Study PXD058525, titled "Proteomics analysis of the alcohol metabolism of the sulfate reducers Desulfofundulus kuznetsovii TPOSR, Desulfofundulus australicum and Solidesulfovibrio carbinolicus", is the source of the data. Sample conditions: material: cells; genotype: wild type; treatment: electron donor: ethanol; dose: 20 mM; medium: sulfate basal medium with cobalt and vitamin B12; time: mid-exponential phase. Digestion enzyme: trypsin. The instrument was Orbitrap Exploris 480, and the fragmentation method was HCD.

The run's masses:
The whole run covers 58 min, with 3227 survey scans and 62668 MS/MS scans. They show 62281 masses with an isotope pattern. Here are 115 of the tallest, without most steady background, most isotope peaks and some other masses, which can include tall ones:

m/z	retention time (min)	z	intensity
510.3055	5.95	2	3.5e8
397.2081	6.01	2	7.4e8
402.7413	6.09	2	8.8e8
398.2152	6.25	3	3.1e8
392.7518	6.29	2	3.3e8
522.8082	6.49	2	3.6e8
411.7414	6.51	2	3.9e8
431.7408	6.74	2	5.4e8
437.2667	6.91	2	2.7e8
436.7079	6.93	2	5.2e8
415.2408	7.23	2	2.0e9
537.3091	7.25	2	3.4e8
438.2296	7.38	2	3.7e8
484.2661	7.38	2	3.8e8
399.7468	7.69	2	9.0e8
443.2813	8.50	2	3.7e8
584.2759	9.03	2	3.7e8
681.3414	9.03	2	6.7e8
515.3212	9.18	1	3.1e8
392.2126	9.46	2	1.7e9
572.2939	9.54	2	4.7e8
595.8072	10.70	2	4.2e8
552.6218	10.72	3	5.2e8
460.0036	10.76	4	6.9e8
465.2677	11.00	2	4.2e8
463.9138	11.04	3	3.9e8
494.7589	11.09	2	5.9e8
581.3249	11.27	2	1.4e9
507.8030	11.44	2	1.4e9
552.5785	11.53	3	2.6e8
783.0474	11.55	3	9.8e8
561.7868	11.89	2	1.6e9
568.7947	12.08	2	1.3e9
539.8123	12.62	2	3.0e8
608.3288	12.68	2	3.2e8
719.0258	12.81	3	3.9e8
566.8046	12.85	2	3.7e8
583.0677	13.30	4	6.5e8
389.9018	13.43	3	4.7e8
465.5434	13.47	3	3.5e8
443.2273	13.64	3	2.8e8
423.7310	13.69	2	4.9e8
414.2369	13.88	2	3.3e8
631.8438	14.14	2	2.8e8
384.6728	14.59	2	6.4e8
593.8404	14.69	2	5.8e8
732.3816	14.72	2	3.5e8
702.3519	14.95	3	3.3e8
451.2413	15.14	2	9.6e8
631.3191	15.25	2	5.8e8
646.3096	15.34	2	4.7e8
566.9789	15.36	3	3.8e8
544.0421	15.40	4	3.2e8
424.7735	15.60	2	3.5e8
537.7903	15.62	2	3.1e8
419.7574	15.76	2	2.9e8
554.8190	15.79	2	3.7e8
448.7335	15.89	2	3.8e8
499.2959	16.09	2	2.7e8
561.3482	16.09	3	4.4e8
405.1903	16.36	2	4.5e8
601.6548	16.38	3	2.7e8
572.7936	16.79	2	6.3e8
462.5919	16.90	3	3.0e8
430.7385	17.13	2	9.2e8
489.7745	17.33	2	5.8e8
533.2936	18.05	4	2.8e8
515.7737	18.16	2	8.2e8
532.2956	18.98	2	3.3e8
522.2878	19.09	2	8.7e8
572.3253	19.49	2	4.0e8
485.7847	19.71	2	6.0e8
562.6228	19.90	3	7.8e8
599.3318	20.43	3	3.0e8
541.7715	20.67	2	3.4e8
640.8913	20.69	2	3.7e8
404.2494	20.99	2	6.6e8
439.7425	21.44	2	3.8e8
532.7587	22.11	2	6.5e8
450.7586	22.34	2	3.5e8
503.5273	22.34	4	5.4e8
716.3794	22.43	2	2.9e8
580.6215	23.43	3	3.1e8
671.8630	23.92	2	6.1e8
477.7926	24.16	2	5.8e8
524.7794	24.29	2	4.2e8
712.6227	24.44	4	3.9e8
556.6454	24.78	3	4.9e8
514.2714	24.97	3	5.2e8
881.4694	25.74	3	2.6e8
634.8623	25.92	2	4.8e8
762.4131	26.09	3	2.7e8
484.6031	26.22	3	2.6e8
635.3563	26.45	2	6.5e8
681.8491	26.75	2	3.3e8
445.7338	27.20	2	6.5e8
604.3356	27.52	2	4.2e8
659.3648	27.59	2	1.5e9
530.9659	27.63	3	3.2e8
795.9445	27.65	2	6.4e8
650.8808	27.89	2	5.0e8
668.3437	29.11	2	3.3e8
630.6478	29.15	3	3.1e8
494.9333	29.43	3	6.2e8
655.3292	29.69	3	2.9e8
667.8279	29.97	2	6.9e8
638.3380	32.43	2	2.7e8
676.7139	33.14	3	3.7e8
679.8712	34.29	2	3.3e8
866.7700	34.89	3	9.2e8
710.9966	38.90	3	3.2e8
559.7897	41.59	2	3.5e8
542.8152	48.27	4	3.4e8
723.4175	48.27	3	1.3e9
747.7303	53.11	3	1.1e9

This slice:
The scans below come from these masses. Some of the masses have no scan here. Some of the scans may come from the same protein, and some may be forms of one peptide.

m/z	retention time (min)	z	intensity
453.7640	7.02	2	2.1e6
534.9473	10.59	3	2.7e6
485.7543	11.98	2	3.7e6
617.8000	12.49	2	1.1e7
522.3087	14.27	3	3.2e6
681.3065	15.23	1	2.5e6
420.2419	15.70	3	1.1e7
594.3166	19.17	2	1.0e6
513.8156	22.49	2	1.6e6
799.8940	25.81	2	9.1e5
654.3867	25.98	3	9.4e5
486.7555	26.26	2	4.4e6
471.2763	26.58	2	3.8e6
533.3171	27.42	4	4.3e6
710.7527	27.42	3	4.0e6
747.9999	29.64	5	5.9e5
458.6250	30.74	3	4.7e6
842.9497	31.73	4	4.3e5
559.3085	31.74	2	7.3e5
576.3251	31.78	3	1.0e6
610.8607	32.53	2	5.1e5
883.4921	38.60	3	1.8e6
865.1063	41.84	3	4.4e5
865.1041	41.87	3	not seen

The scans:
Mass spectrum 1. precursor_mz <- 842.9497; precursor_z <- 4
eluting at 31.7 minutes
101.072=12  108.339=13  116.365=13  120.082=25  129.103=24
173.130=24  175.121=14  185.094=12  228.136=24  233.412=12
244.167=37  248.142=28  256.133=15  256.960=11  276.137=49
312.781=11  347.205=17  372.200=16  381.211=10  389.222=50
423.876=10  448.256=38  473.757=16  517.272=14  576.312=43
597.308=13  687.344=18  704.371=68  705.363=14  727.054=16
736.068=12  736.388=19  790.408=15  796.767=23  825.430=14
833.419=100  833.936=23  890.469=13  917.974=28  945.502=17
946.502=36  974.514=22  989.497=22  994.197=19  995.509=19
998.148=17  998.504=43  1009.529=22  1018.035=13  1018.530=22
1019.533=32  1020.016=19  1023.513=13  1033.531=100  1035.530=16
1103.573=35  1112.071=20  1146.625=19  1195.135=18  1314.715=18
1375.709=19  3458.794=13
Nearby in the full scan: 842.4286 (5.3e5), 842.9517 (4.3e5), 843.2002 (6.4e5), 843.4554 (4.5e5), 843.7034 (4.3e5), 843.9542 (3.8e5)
ID: QFLPQMDKPQVDKIEGLSPAISLEQQTATR - 0.90
From: UvrABC system protein A (C3Y92_07605, A0A4P6HMB8, Solidesulfovibrio carbinolicus)
Identified fragments:
  101.07 a(1)
  120.08 immonium F
  175.12 y(1)
  185.09 int(SP)
  228.14 int(QV)
  248.14 a(2)
  256.13 int(SPA)
  276.14 b(2)
  347.21 y(3)
  372.20 b(3)-NH3
  389.22 b(3)
  448.26 y(4)
  473.76 y(8)^2
  517.27 y(9)^2
  576.31 y(5)
  597.31 b(5)-NH3
  687.34 y(6)-NH3
  704.37 y(6)
  705.36 b(12)-H2O^2
  833.42 y(7)
  890.47 b(15)-H2O^2
  946.50 y(8)
  974.51 b(26)^3
  994.20 y(27)^3
  1019.53 b(18)-NH3^2
  1033.53 y(9)
  1103.57 b(20)-NH3^2
  1146.63 y(10)
  1314.72 y(12)

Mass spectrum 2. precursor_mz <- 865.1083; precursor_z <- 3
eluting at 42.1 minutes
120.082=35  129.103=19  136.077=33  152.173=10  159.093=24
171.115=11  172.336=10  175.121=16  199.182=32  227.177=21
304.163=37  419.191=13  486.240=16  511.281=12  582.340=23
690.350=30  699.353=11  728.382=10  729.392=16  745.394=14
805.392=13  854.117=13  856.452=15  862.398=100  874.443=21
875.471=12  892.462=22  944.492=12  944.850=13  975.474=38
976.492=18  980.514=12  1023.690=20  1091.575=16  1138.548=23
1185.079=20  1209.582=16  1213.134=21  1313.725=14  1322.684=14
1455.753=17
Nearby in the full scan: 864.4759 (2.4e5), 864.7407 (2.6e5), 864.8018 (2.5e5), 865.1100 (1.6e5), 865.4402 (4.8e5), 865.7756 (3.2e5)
ID: ILADWQFPKDAVAYIGDSALDER - 0.90
From: phosphoglycolate phosphatase (C3Y92_10445, A0A4V0YQV5, Solidesulfovibrio carbinolicus)
Identified fragments:
  120.08 immonium F
  136.08 immonium Y
  159.09 immonium W
  171.12 int(AV)
  175.12 y(1)
  199.18 a(2)
  227.18 b(2)
  304.16 y(2)
  419.19 y(3)
  486.24 int(LADW)
  690.35 y(6)
  728.38 b(13)^2
  856.45 b(7)-H2O
  862.40 y(8)
  874.44 b(7)
  975.47 y(9)
  1138.55 y(10)
  1209.58 y(11)
  1455.75 b(13)

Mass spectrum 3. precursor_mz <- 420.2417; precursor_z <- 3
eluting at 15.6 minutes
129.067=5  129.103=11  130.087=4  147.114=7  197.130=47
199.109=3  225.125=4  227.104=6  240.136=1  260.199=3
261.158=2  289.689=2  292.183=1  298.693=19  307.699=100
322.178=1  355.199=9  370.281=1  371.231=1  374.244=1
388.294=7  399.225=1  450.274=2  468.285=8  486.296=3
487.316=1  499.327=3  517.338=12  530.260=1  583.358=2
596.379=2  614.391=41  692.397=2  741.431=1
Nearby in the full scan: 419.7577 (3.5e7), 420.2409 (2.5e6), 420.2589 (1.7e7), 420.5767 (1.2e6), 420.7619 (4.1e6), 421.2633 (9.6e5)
ID: MVTEIAPEKLK - 0.85
From: YkgJ family cysteine cluster protein (SAMN02745219_00242, A0A1M6AQW7, Desulfofundulus thermosubterraneus)
Identified fragments:
  129.10 y(1)-H2O
  130.09 y(1)-NH3
  147.11 y(1)
  199.11 int(PE-CO)
  227.10 int(PE)
  260.20 y(2)
  298.69 y(5)-H2O^2
  307.70 y(5)^2
  355.20 int(PEK)
  370.28 y(3)-H2O
  371.23 int(EKL)
  388.29 y(3)
  468.29 int(PEKL)
  499.33 y(4)-H2O
  517.34 y(4)
  596.38 y(5)-H2O
  614.39 y(5)

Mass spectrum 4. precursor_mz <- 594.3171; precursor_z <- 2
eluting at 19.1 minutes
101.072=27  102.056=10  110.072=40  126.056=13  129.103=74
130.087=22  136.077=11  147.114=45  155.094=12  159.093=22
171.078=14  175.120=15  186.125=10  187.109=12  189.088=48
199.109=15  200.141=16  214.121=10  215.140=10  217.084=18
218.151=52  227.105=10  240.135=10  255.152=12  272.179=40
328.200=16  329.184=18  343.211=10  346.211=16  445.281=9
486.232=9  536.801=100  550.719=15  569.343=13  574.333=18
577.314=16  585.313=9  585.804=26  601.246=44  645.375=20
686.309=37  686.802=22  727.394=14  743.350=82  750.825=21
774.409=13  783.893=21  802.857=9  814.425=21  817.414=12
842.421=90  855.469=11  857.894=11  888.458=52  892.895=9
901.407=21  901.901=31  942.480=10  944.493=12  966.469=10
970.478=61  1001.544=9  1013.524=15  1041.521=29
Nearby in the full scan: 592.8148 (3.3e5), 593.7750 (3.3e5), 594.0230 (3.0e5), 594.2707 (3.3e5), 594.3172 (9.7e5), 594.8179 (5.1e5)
ID: DVRDWAVQAK - 0.98
From: Heme chaperone HemW (C3Y92_08275, A0A4P6HJF3, Solidesulfovibrio carbinolicus)
Identified fragments:
  101.07 immonium Q
  129.10 y(1)-H2O
  130.09 y(1)-NH3
  147.11 y(1)
  159.09 immonium W
  187.11 a(2)
  200.14 y(2)-H2O
  218.15 y(2)
  328.20 y(3)-H2O
  329.18 y(3)-NH3
  343.21 a(3)
  346.21 y(3)
  445.28 y(4)
  486.23 b(4)
  536.80 y(9)^2
  585.31 precursor-H2O^2
  585.80 precursor-NH3^2
  743.35 b(6)
  814.43 a(7)
  817.41 y(7)
  842.42 b(7)
  942.48 a(8)
  970.48 b(8)
  1013.52 a(9)
  1041.52 b(9)

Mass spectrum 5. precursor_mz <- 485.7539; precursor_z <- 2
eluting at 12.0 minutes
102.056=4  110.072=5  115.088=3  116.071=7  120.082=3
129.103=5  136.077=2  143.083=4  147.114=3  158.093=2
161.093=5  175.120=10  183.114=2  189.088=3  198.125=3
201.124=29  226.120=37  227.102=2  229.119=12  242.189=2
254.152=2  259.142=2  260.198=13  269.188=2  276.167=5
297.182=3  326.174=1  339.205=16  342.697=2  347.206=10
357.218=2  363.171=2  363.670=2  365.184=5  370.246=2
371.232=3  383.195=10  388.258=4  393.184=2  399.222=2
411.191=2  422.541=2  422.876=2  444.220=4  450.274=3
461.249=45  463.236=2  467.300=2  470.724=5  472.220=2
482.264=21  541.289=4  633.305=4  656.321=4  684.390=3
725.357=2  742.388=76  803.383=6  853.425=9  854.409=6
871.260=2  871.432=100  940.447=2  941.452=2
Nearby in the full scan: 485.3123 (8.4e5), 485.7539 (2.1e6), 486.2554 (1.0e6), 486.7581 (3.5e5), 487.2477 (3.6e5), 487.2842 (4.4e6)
ID: unknown

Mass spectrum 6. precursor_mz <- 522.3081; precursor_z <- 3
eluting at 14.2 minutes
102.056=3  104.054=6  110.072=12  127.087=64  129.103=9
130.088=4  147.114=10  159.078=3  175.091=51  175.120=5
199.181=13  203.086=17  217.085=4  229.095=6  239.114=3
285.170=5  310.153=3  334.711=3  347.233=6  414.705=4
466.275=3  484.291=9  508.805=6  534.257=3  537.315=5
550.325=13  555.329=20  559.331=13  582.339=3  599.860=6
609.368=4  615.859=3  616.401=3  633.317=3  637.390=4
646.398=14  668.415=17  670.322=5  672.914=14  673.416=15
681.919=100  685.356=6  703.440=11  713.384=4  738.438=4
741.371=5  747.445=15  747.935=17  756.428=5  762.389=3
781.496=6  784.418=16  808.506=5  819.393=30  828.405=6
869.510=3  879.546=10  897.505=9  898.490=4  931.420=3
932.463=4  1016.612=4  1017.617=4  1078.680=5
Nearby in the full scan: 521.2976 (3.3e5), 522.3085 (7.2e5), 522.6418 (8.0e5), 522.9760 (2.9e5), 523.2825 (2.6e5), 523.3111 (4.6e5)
ID: AMAGRPTVIIAHTVK - 0.99
From: Transketolase (C3Y92_20365, A0A4P6HVS2, Solidesulfovibrio carbinolicus)
Identified fragments:
  104.05 immonium M
  110.07 immonium H
  129.10 y(1)-H2O
  130.09 y(1)-NH3
  147.11 y(1)
  175.09 a(2)
  203.09 b(2)
  239.11 int(HT)
  285.17 int(AGR)
  310.15 int(AHT)
  334.71 y(6)^2
  347.23 y(3)
  466.28 y(4)-H2O
  484.29 y(4)
  537.32 y(5)-H2O
  555.33 y(5)
  609.37 y(11)-NH3^2
  637.39 y(12)-H2O^2
  646.40 y(12)^2
  668.42 y(6)
  672.91 y(13)-H2O^2
  673.42 y(13)-H2O^2 13C
  681.92 y(13)^2
  685.36 b(7)
  738.44 y(14)-H2O^2
  747.45 y(14)^2
  756.43 a(8)
  781.50 y(7)
  784.42 b(8)
  869.51 a(9)
  897.51 b(9)
  1078.68 y(10)

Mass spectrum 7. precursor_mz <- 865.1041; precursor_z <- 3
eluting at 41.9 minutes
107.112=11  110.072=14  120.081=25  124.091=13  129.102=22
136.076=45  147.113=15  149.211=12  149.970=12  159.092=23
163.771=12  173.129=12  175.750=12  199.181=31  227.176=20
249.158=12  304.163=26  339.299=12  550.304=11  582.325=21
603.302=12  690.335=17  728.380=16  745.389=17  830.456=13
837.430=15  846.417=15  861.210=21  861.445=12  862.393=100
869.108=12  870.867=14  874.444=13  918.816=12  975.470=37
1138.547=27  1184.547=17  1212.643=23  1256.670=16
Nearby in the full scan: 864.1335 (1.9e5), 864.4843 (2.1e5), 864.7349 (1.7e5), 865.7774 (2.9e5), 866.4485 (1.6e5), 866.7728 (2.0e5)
The same precursor as scan 2 and at about the same time. Shared peaks include that scan's b(2), b(7), b(13)^2, y(2), y(6), y(8), y(9) and y(10).
ID: ILADWQFPKDAVAYIGDSALDER - 0.90
From: phosphoglycolate phosphatase (C3Y92_10445, A0A4V0YQV5, Solidesulfovibrio carbinolicus)
Identified fragments:
  120.08 immonium F
  136.08 immonium Y
  159.09 immonium W
  199.18 a(2)
  227.18 b(2)
  304.16 y(2)
  550.30 b(9)^2
  582.33 int(PKDAVA)
  603.30 y(5)
  690.34 y(6)
  728.38 b(13)^2
  862.39 y(8)
  874.44 b(7)
  975.47 y(9)
  1138.55 y(10)

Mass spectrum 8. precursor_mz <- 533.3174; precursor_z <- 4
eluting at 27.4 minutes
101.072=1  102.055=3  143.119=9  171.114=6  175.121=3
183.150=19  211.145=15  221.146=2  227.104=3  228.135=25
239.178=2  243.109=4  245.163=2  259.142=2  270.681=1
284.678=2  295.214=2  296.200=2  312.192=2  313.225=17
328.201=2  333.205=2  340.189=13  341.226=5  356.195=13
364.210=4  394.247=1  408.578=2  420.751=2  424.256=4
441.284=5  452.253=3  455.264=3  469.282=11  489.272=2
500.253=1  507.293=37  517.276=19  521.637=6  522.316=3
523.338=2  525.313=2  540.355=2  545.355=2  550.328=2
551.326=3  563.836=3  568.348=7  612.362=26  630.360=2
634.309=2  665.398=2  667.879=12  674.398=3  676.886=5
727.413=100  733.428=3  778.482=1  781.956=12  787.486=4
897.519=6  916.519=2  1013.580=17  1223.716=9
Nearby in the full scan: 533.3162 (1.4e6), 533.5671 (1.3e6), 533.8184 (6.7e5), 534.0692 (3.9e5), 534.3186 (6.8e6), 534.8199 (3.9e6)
ID: LGGQIVPLEPLPELEKNKR - 0.99
From: UvrABC system protein A (C3Y92_07605, A0A4P6HMB8, Solidesulfovibrio carbinolicus)
Identified fragments:
  101.07 immonium Q
  102.06 immonium E
  143.12 a(2)
  171.11 b(2)
  175.12 y(1)
  183.15 int(PL-CO)
  211.15 int(PL)
  227.10 int(EP)
  228.14 b(3)
  243.11 int(GGQ)
  328.20 a(4)
  340.19 int(PLE)
  356.20 b(4)
  394.25 y(6)^2
  408.58 y(10)^3
  441.28 a(5)
  452.25 b(5)-NH3
  469.28 b(5)
  507.29 y(8)^2
  521.64 y(13)^3
  540.36 a(6)
  545.36 y(4)
  550.33 int(PLEPL)
  551.33 b(6)-NH3
  563.84 y(9)^2
  568.35 b(6)
  612.36 y(10)^2
  665.40 b(7)
  667.88 y(11)-H2O^2
  674.40 y(5)
  676.89 y(11)^2
  733.43 y(12)^2
  778.48 b(8)
  781.96 y(13)^2
  787.49 y(6)
  916.52 y(7)
  1013.58 y(8)
  1223.72 y(10)

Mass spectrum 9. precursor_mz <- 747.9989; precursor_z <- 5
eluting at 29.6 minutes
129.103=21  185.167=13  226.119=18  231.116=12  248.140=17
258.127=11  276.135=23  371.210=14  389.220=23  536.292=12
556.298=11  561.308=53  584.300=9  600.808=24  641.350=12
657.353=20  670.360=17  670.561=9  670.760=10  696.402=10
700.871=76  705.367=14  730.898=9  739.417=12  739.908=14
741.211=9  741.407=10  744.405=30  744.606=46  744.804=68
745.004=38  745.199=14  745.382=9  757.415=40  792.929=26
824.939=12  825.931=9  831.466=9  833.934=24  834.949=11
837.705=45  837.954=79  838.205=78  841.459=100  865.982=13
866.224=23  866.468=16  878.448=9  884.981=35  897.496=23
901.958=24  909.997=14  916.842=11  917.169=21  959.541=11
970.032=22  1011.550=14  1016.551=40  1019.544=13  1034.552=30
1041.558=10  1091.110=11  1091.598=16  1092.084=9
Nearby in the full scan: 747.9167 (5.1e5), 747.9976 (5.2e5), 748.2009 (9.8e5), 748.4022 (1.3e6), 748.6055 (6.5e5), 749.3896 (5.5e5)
Against scan 1, the neutral mass is about 367.19 Da heavier. Recurring here: that scan's b(2) and b(3). Moved by the same mass, divided by the ion's charge: that scan's y(8)^2 to 657.35 (y(11)^2 here), y(9)^2 to 700.87 (y(12)^2 here).
ID: QFLPQMDKPQVDKIEGLSPAISLEQQTATRNPR - 0.99
From: UvrABC system protein A (C3Y92_07605, A0A4P6HMB8, Solidesulfovibrio carbinolicus)
Identified fragments:
  226.12 int(PQ)
  248.14 a(2)
  258.13 b(2)-H2O
  276.14 b(2)
  371.21 b(3)-H2O
  389.22 b(3)
  536.29 y(9)^2
  561.31 y(15)^3
  600.81 y(10)^2
  657.35 y(11)^2
  670.36 y(30)^5
  670.56 y(30)^5 13C
  670.76 y(30)^5 13C2
  696.40 y(6)-H2O
  700.87 y(12)^2
  744.41 precursor-H2O^5
  744.61 precursor-NH3^5
  744.80 precursor-NH3^5 13C
  745.00 precursor-NH3^5 13C2
  745.20 precursor-NH3^5 13C3
  745.38 b(6)
  757.42 y(13)^2
  792.93 y(14)^2
  825.93 b(14)-H2O^2
  834.95 b(14)^2
  841.46 y(15)^2
  884.98 y(16)^2
  916.84 y(25)^3
  917.17 y(25)^3 13C
  959.54 y(26)^3
  970.03 y(18)^2
  1019.54 b(18)-NH3^2
  1034.55 y(19)^2
  1041.56 y(28)^3
  1091.11 y(20)^2

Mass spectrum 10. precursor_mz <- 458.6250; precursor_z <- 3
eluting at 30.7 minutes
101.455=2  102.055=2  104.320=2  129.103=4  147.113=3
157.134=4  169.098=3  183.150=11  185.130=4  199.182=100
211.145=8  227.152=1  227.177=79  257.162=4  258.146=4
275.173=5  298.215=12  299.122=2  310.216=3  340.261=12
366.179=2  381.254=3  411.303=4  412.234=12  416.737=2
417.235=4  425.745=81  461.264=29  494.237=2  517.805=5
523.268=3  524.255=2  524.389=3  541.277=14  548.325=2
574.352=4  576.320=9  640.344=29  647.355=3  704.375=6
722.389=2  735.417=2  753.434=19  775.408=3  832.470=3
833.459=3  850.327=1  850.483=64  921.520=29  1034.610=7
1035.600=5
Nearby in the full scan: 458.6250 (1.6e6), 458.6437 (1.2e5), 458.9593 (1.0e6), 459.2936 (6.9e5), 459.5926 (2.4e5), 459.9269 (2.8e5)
ID: LLLLAPLVEHQK - 0.99
From: UvrABC system protein A (C3Y92_07605, A0A4P6HMB8, Solidesulfovibrio carbinolicus)
Identified fragments:
  102.06 immonium E
  129.10 y(1)-H2O
  147.11 y(1)
  157.13 int(LA-CO)
  169.10 int(AP)
  183.15 int(PL-CO)
  185.13 int(LA)
  199.18 a(2)
  211.15 int(PL)
  227.18 b(2)
  257.16 y(2)-H2O
  258.15 y(2)-NH3
  275.17 y(2)
  298.22 int(LLA)
  310.22 int(PLV)
  340.26 b(3)
  366.18 int(VEH)
  381.25 int(APLV)
  412.23 y(3)
  416.74 y(7)-H2O^2
  417.24 y(7)-NH3^2
  425.75 y(7)^2
  461.26 y(8)^2
  494.24 int(VEHQ)
  517.81 y(9)^2
  523.27 y(4)-H2O
  524.26 y(4)-NH3
  524.39 b(5)
  541.28 y(4)
  574.35 y(10)^2
  576.32 int(PLVEH)
  640.34 y(5)
  704.38 int(PLVEHQ)
  735.42 y(6)-H2O
  753.43 y(6)
  832.47 y(7)-H2O
  833.46 y(7)-NH3
  850.48 y(7)
  921.52 y(8)
  1034.61 y(9)

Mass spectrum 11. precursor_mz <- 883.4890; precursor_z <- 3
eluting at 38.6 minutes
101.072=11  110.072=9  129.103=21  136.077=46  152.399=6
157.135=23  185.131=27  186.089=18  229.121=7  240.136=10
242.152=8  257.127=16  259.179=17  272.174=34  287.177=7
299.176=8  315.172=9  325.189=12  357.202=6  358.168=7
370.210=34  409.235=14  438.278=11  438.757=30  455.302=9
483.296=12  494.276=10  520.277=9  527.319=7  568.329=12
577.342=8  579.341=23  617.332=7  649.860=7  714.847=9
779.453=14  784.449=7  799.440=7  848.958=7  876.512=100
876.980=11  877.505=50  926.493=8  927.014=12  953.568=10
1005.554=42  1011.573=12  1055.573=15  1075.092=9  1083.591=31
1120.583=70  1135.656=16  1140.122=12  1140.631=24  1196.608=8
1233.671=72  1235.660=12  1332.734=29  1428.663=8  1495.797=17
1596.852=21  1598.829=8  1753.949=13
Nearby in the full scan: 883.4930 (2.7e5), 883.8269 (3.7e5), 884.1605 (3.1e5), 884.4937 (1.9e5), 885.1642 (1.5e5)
ID: LAGQLGSGLVGVTYVLDEPSIGLHPR - 0.99
From: UvrABC system protein A (C3Y92_07605, A0A4P6HMB8, Solidesulfovibrio carbinolicus)
Identified fragments:
  101.07 immonium Q
  110.07 immonium H
  136.08 immonium Y
  157.14 a(2)
  185.13 b(2)
  186.09 int(GQ)
  229.12 int(LD)
  242.15 b(3)
  257.13 int(AGQ)
  272.17 y(2)
  299.18 int(GQL)
  370.21 b(4)
  409.24 y(3)
  438.76 y(8)^2
  455.30 a(5)
  483.30 b(5)
  494.28 y(9)-H2O^2
  579.34 y(5)
  617.33 y(11)^2
  779.45 y(7)
  876.51 y(8)
  876.98 y(16)^2
  926.49 y(17)^2
  1005.55 y(9)
  1011.57 y(19)^2
  1075.09 y(21)-NH3^2
  1083.59 y(21)^2
  1120.58 y(10)
  1135.66 b(13)-H2O
  1140.12 y(22)^2
  1140.63 y(22)^2 13C
  1233.67 y(11)
  1332.73 y(12)
  1495.80 y(13)
  1596.85 y(14)

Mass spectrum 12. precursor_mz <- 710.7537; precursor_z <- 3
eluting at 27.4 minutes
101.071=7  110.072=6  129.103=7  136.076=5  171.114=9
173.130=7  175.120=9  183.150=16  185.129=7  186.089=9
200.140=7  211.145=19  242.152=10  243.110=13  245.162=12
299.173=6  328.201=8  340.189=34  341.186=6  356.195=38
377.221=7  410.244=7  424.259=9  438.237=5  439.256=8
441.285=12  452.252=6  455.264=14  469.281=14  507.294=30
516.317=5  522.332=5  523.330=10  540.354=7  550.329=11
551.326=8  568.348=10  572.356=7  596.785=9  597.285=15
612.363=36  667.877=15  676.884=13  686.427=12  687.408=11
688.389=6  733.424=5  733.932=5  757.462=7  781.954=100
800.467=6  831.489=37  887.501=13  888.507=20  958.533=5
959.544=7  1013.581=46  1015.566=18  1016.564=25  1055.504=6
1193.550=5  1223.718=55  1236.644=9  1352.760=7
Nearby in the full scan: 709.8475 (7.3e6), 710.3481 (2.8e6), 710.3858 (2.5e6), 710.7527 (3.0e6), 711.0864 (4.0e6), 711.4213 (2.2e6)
The same neutral mass as scan 8, at another charge and at about the same time. The peaks in common include that scan's y(1), y(8), y(8)^2, y(10), y(10)^2, y(11)^2, y(12)^2 and y(13)^2.
ID: LGGQIVPLEPLPELEKNKR - 0.99
From: UvrABC system protein A (C3Y92_07605, A0A4P6HMB8, Solidesulfovibrio carbinolicus)
Identified fragments:
  101.07 immonium Q
  171.11 b(2)
  175.12 y(1)
  183.15 int(PL-CO)
  186.09 int(GQ)
  200.14 a(3)
  211.15 int(PL)
  242.15 int(QI)
  243.11 int(GGQ)
  299.17 int(GQI)
  328.20 a(4)
  340.19 int(PLE)
  356.20 b(4)
  439.26 int(VPLE)
  441.29 a(5)
  452.25 b(5)-NH3
  469.28 b(5)
  507.29 y(8)^2
  540.35 a(6)
  550.33 int(PLEPL)
  551.33 b(6)-NH3
  568.35 b(6)
  612.36 y(10)^2
  667.88 y(11)-H2O^2
  676.88 y(11)^2
  733.42 y(12)^2
  733.93 y(12)^2 13C
  781.95 y(13)^2
  831.49 y(14)^2
  1013.58 y(8)
  1223.72 y(10)
  1352.76 y(11)

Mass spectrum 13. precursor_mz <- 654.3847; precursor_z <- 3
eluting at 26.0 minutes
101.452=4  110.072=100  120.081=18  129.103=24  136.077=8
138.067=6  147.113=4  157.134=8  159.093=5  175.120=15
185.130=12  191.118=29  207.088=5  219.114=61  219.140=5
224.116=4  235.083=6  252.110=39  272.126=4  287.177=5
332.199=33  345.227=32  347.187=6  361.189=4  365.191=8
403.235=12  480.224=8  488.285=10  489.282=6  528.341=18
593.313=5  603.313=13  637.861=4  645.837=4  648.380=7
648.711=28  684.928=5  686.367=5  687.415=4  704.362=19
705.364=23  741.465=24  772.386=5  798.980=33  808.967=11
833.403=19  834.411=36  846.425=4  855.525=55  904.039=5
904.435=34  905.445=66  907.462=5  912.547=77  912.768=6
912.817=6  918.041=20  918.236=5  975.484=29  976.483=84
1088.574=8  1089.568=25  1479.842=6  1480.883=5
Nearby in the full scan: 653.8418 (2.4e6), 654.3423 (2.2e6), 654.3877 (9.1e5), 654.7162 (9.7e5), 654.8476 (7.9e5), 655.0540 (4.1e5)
ID: HNIDLVVDRLVVKDGIR - 0.99
From: UvrABC system protein A (C3Y92_07605, A0A4P6HMB8, Solidesulfovibrio carbinolicus)
Identified fragments:
  110.07 immonium H
  175.12 y(1)
  224.12 a(2)
  235.08 b(2)-NH3
  252.11 b(2)
  345.23 y(3)
  347.19 b(3)-H2O
  365.19 b(3)
  480.22 b(4)
  528.34 y(9)^2
  593.31 b(5)
  637.86 b(11)^2
  648.38 precursor-H2O^3
  648.71 precursor-NH3^3
  684.93 y(12)^2
  687.42 y(6)
  741.47 y(13)^2
  798.98 y(14)^2
  808.97 b(14)^2
  855.53 y(15)^2
  904.04 y(16)-NH3^2
  912.55 y(16)^2
Likely interfering peptide: AFLAAETDEALR, 2+, precursor 653.84. Ions: b(2) 219.11, b(3) 332.20, b(4) 403.24, y(4) 488.29, y(5) 603.31, b(7) 704.36, y(7) 833.40, y(9) 975.48

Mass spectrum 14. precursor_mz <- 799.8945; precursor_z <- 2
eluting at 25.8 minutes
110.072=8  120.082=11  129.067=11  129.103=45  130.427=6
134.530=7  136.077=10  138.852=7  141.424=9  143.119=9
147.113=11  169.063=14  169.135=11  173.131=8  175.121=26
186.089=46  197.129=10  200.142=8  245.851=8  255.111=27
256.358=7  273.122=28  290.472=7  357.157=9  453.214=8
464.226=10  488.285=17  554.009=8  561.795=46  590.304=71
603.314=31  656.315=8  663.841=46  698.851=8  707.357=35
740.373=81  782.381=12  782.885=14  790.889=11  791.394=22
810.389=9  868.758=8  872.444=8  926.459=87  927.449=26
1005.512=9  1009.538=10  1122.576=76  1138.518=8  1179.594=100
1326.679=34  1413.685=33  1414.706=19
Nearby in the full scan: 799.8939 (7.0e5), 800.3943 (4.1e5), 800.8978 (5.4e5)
ID: GQSFGPVWHDELAR - 0.99
From: UvrABC system protein A (C3Y92_07605, A0A4P6HMB8, Solidesulfovibrio carbinolicus)
Identified fragments:
  110.07 immonium H
  120.08 immonium F
  169.06 b(2)-NH3
  169.14 int(PV-CO)
  175.12 y(1)
  186.09 b(2)
  197.13 int(PV)
  255.11 b(3)-H2O
  273.12 b(3)
  488.29 y(4)
  561.80 y(9)^2
  590.30 y(10)^2
  603.31 y(5)
  656.32 b(7)-NH3
  663.84 y(11)^2
  698.85 y(12)-NH3^2
  707.36 y(12)^2
  740.37 y(6)
  790.89 precursor-H2O^2
  791.39 precursor-NH3^2
  926.46 y(7)
  1122.58 y(9)
  1179.59 y(10)
  1326.68 y(11)
  1413.69 y(12)

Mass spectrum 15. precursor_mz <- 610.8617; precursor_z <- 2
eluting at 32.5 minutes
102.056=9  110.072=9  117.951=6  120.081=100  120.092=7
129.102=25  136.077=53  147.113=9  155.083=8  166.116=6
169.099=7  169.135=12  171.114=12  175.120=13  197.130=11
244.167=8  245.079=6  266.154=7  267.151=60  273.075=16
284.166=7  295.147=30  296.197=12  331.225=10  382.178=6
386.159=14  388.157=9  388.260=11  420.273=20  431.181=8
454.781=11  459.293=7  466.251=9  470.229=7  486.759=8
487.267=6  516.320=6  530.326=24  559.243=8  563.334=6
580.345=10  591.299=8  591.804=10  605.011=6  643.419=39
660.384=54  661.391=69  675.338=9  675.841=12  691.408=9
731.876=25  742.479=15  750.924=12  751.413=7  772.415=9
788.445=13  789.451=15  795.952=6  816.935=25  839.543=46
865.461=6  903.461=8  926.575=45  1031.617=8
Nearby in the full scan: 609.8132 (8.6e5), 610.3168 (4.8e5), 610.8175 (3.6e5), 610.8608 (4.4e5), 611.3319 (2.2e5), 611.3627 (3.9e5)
ID: FFSPVIAAGALK - 0.99
From: phosphoglycolate phosphatase (C3Y92_10445, A0A4V0YQV5, Solidesulfovibrio carbinolicus)
Identified fragments:
  120.08 immonium F
  129.10 y(1)-H2O
  147.11 y(1)
  267.15 a(2)
  295.15 b(2)
  382.18 b(3)
  388.26 y(4)
  420.27 y(9)^2
  454.78 y(10)-H2O^2
  459.29 y(5)
  530.33 y(6)
  643.42 y(7)
  742.48 y(8)
  839.54 y(9)
  926.58 y(10)

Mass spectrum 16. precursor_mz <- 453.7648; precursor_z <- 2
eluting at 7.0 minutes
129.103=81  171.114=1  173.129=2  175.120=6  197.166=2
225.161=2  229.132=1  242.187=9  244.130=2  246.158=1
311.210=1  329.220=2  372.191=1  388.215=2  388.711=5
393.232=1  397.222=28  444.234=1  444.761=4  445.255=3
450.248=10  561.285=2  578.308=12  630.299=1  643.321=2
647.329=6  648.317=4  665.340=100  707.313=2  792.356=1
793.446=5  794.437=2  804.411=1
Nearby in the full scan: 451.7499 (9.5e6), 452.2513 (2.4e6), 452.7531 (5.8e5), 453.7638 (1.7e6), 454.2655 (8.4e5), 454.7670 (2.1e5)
ID: LKSQGFAR - 0.99
From: UvrABC system protein A (C3Y92_07605, A0A4P6HMB8, Solidesulfovibrio carbinolicus)
Identified fragments:
  175.12 y(1)
  225.16 b(2)-NH3
  229.13 y(2)-NH3
  242.19 b(2)
  246.16 y(2)
  311.21 b(3)-H2O
  329.22 b(3)
  388.22 y(7)-H2O^2
  388.71 y(7)-NH3^2
  397.22 y(7)^2
  444.76 precursor-H2O^2
  445.26 precursor-NH3^2
  450.25 y(4)
  561.29 y(5)-NH3
  578.31 y(5)
  647.33 y(6)-H2O
  648.32 y(6)-NH3
  665.34 y(6)

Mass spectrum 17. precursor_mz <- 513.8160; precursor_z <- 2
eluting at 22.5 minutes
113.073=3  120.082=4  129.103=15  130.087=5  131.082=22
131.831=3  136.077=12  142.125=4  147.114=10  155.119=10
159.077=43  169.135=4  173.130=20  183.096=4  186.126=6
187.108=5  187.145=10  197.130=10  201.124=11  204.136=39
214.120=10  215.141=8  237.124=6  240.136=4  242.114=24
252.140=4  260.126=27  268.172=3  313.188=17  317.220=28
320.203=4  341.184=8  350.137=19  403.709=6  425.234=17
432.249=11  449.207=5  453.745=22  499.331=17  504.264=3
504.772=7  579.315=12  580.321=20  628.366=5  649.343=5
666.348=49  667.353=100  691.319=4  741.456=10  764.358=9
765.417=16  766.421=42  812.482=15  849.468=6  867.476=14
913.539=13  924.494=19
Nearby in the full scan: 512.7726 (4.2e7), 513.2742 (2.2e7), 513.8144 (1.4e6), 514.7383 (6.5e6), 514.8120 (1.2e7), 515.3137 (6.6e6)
ID: ITALEPLAAK - 0.90
From: Transketolase (C3Y92_20365, A0A4P6HVS2, Solidesulfovibrio carbinolicus)
Identified fragments:
  129.10 y(1)-H2O
  130.09 y(1)-NH3
  147.11 y(1)
  187.15 a(2)
  197.13 b(2)-H2O
  201.12 y(2)-NH3
  215.14 b(2)
  268.17 b(3)-H2O
  499.33 y(5)
  628.37 y(6)
  741.46 y(7)
  812.48 y(8)
  913.54 y(9)
Likely interfering peptide: TGTVSFDIGK, 2+, precursor 512.77. Ions: b(2) 159.08, y(2) 204.14, b(3) 260.13, y(3) 317.22, y(4) 432.25, y(5) 579.32, y(6) 666.35, y(7) 765.42

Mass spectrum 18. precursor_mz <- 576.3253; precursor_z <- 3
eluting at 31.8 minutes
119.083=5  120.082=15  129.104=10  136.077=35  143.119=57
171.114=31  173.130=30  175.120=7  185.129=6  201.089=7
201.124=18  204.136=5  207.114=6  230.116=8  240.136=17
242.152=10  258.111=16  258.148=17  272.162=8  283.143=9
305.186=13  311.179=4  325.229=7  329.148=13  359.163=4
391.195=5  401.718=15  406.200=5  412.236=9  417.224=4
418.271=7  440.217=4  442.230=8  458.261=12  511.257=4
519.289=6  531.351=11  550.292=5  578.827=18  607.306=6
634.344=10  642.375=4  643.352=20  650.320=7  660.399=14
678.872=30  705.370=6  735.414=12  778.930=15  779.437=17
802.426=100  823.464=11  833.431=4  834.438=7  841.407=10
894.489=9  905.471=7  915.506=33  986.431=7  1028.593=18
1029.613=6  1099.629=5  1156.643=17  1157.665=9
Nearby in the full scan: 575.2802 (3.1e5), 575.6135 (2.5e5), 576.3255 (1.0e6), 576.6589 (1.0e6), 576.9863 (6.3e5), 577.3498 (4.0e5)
ID: GLSLAEGAILPWKSER - 0.99
From: UvrABC system protein A (C3Y92_07605, A0A4P6HMB8, Solidesulfovibrio carbinolicus)
Identified fragments:
  143.12 a(2)
  171.11 b(2)
  173.13 int(LS-CO)
  175.12 y(1)
  185.13 int(LA)
  201.09 int(AE)
  201.12 int(LS)
  240.14 b(3)-H2O
  242.15 int(GAI)
  258.11 int(AEG)
  258.15 b(3)
  272.16 int(SLA)
  329.15 int(AEGA)
  391.20 y(3)
  401.72 y(6)^2
  412.24 int(PWK)
  458.26 y(7)^2
  519.29 y(4)
  578.83 y(10)^2
  634.34 y(11)-H2O^2
  643.35 y(11)^2
  678.87 y(12)^2
  705.37 y(5)
  735.41 y(13)^2
  778.93 y(14)^2
  779.44 y(14)^2 13C
  802.43 y(6)
  915.51 y(7)
  1028.59 y(8)
  1099.63 y(9)
  1156.64 y(10)

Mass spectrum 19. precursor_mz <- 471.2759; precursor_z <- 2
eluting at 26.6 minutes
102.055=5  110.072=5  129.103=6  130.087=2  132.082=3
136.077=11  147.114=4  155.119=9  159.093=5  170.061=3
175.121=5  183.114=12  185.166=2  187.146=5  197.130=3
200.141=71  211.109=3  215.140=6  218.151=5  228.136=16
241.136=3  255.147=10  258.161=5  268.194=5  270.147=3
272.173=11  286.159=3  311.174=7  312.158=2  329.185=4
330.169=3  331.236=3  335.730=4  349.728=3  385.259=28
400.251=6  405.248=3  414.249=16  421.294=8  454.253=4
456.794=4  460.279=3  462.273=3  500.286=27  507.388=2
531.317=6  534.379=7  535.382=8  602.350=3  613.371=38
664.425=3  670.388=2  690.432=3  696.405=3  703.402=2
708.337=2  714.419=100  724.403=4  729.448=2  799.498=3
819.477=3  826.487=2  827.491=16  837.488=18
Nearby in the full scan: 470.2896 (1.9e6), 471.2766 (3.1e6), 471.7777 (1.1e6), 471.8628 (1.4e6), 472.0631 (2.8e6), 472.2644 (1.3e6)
ID: NLTLDIPR - 0.99
From: UvrABC system protein A (C3Y92_07605, A0A4P6HMB8, Solidesulfovibrio carbinolicus)
Identified fragments:
  175.12 y(1)
  187.15 int(LT-CO)
  197.13 int(LT-H2O)
  200.14 a(2)
  211.11 b(2)-NH3
  215.14 int(LT)
  228.14 b(2)
  255.15 y(2)-NH3
  272.17 y(2)
  311.17 b(3)-H2O
  312.16 b(3)-NH3
  329.19 b(3)
  330.17 int(TLD)
  385.26 y(3)
  405.25 y(7)-H2O^2
  462.27 precursor-H2O^2
  500.29 y(4)
  613.37 y(5)
  670.39 b(6)
  696.41 y(6)-H2O
  714.42 y(6)
Likely interfering peptide: WVVDHKDFKPTLSVTAAELAK, 5+, precursor 471.86. Ions: y(1) 147.11, y(2) 218.15, b(2) 286.16, y(3) 331.24, y(4) 460.28, y(5) 531.32, y(6) 602.35, y(7) 703.40

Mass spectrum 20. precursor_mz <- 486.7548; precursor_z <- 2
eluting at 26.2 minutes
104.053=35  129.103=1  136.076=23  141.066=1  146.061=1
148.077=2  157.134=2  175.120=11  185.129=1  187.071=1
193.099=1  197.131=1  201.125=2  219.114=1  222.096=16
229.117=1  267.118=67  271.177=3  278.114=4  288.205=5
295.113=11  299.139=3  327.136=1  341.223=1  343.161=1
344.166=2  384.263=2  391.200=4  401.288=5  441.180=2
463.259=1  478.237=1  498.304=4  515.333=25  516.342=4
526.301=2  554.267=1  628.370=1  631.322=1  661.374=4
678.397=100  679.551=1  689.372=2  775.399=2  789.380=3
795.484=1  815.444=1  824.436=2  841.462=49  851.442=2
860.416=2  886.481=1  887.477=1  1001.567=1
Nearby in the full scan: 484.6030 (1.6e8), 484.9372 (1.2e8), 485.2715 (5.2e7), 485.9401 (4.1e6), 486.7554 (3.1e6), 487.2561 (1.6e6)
ID: MYYNLIR - 0.99
From: phosphoglycolate phosphatase (C3Y92_10445, A0A4V0YQV5, Solidesulfovibrio carbinolicus)
Identified fragments:
  104.05 immonium M
  136.08 immonium Y
  175.12 y(1)
  267.12 a(2)
  271.18 y(2)-NH3
  278.11 int(YN)
  288.21 y(2)
  295.11 b(2)
  299.14 int(YY-CO)
  327.14 int(YY)
  341.22 int(NLI)
  384.26 y(3)-NH3
  391.20 int(YNL)
  401.29 y(3)
  441.18 int(YYN)
  478.24 precursor-NH3^2
  498.30 y(4)-NH3
  515.33 y(4)
  554.27 int(YYNL)
  661.37 y(5)-NH3
  678.40 y(5)
  824.44 y(6)-NH3
  841.46 y(6)

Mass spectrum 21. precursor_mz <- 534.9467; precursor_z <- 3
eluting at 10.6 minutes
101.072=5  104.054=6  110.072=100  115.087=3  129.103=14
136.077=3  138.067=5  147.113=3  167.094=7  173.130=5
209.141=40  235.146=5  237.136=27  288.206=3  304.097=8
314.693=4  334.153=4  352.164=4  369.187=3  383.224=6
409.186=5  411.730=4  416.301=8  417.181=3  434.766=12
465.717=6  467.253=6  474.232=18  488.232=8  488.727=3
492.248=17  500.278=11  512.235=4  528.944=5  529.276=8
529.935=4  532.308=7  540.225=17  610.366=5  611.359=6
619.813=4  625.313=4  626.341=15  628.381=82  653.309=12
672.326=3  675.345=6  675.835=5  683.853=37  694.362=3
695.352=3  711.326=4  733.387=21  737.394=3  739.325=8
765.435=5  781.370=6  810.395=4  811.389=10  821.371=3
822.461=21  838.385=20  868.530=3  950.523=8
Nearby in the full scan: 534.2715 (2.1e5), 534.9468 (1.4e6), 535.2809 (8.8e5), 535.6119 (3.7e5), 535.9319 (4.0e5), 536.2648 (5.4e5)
ID: HVDGMLQGHPDRLK - 0.99
From: Transketolase (C3Y92_20365, A0A4P6HVS2, Solidesulfovibrio carbinolicus)
Identified fragments:
  101.07 immonium Q
  104.05 immonium M
  110.07 immonium H
  129.10 y(1)-H2O
  147.11 y(1)
  209.14 a(2)
  237.14 b(2)
  304.10 int(DGM)
  314.69 y(5)^2
  334.15 b(3)-H2O
  352.16 b(3)
  383.22 y(6)^2
  409.19 b(4)
  411.73 y(7)^2
  416.30 y(3)
  417.18 int(DGML)
  467.25 y(8)-NH3^2
  488.23 b(9)^2
  512.24 a(5)
  528.94 precursor-H2O^3
  529.28 precursor-NH3^3
  532.31 y(9)^2
  540.23 b(5)
  610.37 y(5)-H2O
  611.36 y(5)-NH3
  625.31 a(6)
  626.34 y(11)^2
  628.38 y(5)
  653.31 b(6)
  672.33 b(12)^2
  675.35 y(12)-NH3^2
  683.85 y(12)^2
  733.39 y(13)^2
  765.44 y(6)
  781.37 b(7)
  810.40 a(8)
  821.37 b(8)-NH3
  822.46 y(7)
  838.39 b(8)
  950.52 y(8)

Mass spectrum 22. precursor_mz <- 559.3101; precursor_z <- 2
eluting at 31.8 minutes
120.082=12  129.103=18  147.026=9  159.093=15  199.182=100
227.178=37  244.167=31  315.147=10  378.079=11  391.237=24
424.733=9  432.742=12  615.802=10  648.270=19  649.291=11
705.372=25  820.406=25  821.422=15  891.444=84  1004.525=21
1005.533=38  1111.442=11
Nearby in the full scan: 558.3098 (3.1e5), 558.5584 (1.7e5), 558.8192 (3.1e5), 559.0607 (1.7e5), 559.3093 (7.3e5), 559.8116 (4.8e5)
ID: ILADWQFPK - 0.99
From: phosphoglycolate phosphatase (C3Y92_10445, A0A4V0YQV5, Solidesulfovibrio carbinolicus)
Identified fragments:
  120.08 immonium F
  129.10 y(1)-H2O
  159.09 immonium W
  199.18 a(2)
  227.18 b(2)
  244.17 y(2)
  315.15 int(WQ)
  391.24 y(3)
  705.37 y(5)
  820.41 y(6)
  891.44 y(7)
  1004.53 y(8)

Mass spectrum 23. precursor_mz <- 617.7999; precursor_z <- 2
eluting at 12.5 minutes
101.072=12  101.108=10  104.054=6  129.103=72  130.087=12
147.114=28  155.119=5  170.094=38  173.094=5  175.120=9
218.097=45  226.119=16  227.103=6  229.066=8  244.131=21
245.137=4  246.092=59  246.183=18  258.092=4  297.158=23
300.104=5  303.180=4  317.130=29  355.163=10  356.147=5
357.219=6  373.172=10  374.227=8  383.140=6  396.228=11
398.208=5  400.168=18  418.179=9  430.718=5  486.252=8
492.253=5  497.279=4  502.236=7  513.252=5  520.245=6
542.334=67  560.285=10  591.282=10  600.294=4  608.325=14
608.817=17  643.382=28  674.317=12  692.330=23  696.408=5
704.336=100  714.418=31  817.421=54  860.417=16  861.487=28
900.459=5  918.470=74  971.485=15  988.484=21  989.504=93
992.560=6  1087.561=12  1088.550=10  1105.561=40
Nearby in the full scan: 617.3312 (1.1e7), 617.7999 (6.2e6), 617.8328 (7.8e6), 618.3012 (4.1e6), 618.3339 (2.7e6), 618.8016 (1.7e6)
ID: NMATLSGGEAQR - 0.99
From: UvrABC system protein A (C3Y92_07605, A0A4P6HMB8, Solidesulfovibrio carbinolicus)
Identified fragments:
  101.07 immonium Q
  104.05 immonium M
  173.09 int(AT)
  175.12 y(1)
  218.10 a(2)
  229.07 b(2)-NH3
  246.09 b(2)
  300.10 b(3)-NH3
  303.18 y(2)
  317.13 b(3)
  400.17 b(4)-H2O
  418.18 b(4)
  486.25 y(10)-H2O^2
  513.25 b(5)-H2O
  560.29 y(5)
  704.34 y(7)
  817.42 y(8)
  900.46 y(9)-H2O
  918.47 y(9)
  989.50 y(10)
Likely interfering peptide: KDEFATPAQVK, 2+, precursor 617.33. Ions: y(1) 147.11, b(2) 244.13, y(2) 246.18, b(3) 373.17, b(4) 520.25, y(5) 542.33, b(5) 591.28, y(6) 643.38, b(6) 692.33, y(7) 714.42, b(8) 860.42, y(8) 861.49, b(9) 988.48, y(10) 1105.56

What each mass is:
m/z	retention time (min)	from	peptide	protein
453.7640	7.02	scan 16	LKSQGFAR	UvrABC system protein A (A0A4P6HMB8)
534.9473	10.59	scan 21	HVDGMLQGHPDRLK	Transketolase (A0A4P6HVS2)
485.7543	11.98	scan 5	unassigned	-
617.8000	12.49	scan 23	NMATLSGGEAQR	UvrABC system protein A (A0A4P6HMB8)
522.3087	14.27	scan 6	AMAGRPTVIIAHTVK	Transketolase (A0A4P6HVS2)
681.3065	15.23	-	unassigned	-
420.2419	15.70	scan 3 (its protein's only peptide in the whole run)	MVTEIAPEKLK	YkgJ family cysteine cluster protein (A0A1M6AQW7) (rests on one peptide)
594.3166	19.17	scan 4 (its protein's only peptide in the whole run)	DVRDWAVQAK	Heme chaperone HemW (A0A4P6HJF3) (rests on one peptide)
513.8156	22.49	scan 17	ITALEPLAAK	Transketolase (A0A4P6HVS2)
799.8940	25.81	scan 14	GQSFGPVWHDELAR	UvrABC system protein A (A0A4P6HMB8)
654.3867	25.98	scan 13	HNIDLVVDRLVVKDGIR	UvrABC system protein A (A0A4P6HMB8)
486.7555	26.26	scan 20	MYYNLIR	phosphoglycolate phosphatase (A0A4V0YQV5)
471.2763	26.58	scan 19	NLTLDIPR	UvrABC system protein A (A0A4P6HMB8)
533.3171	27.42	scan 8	LGGQIVPLEPLPELEKNKR	UvrABC system protein A (A0A4P6HMB8)
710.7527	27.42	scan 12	LGGQIVPLEPLPELEKNKR	UvrABC system protein A (A0A4P6HMB8)
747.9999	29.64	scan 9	QFLPQMDKPQVDKIEGLSPAISLEQQTATRNPR	UvrABC system protein A (A0A4P6HMB8)
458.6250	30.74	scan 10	LLLLAPLVEHQK	UvrABC system protein A (A0A4P6HMB8)
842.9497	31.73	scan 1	QFLPQMDKPQVDKIEGLSPAISLEQQTATR	UvrABC system protein A (A0A4P6HMB8)
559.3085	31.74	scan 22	ILADWQFPK	phosphoglycolate phosphatase (A0A4V0YQV5)
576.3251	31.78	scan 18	GLSLAEGAILPWKSER	UvrABC system protein A (A0A4P6HMB8)
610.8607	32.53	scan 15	FFSPVIAAGALK	phosphoglycolate phosphatase (A0A4V0YQV5)
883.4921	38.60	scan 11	LAGQLGSGLVGVTYVLDEPSIGLHPR	UvrABC system protein A (A0A4P6HMB8)
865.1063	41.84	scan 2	ILADWQFPKDAVAYIGDSALDER	phosphoglycolate phosphatase (A0A4V0YQV5)
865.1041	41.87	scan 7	ILADWQFPKDAVAYIGDSALDER	phosphoglycolate phosphatase (A0A4V0YQV5)

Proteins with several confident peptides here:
- Scans 1, 8, 9, 10, 11, 12, 13, 14, 16, 18, 19 and 23: 11 peptides of UvrABC system protein A (C3Y92_07605, A0A4P6HMB8, Solidesulfovibrio carbinolicus). These scans cover residues 19-26, 66-98, 151-162, 172-179, 182-217, 301-316, 370-383, 467-478 and 481-506 of its 918 residues.
- Scans 2, 7, 15, 20 and 22: 4 peptides of phosphoglycolate phosphatase (C3Y92_10445, A0A4V0YQV5, Solidesulfovibrio carbinolicus). These scans cover residues 36-42, 137-148 and 160-182 of its 221 residues.
- Scans 6, 17 and 21: 3 peptides of Transketolase (C3Y92_20365, A0A4P6HVS2, Solidesulfovibrio carbinolicus). These scans cover residues 96-109, 190-199 and 227-241 of its 278 residues.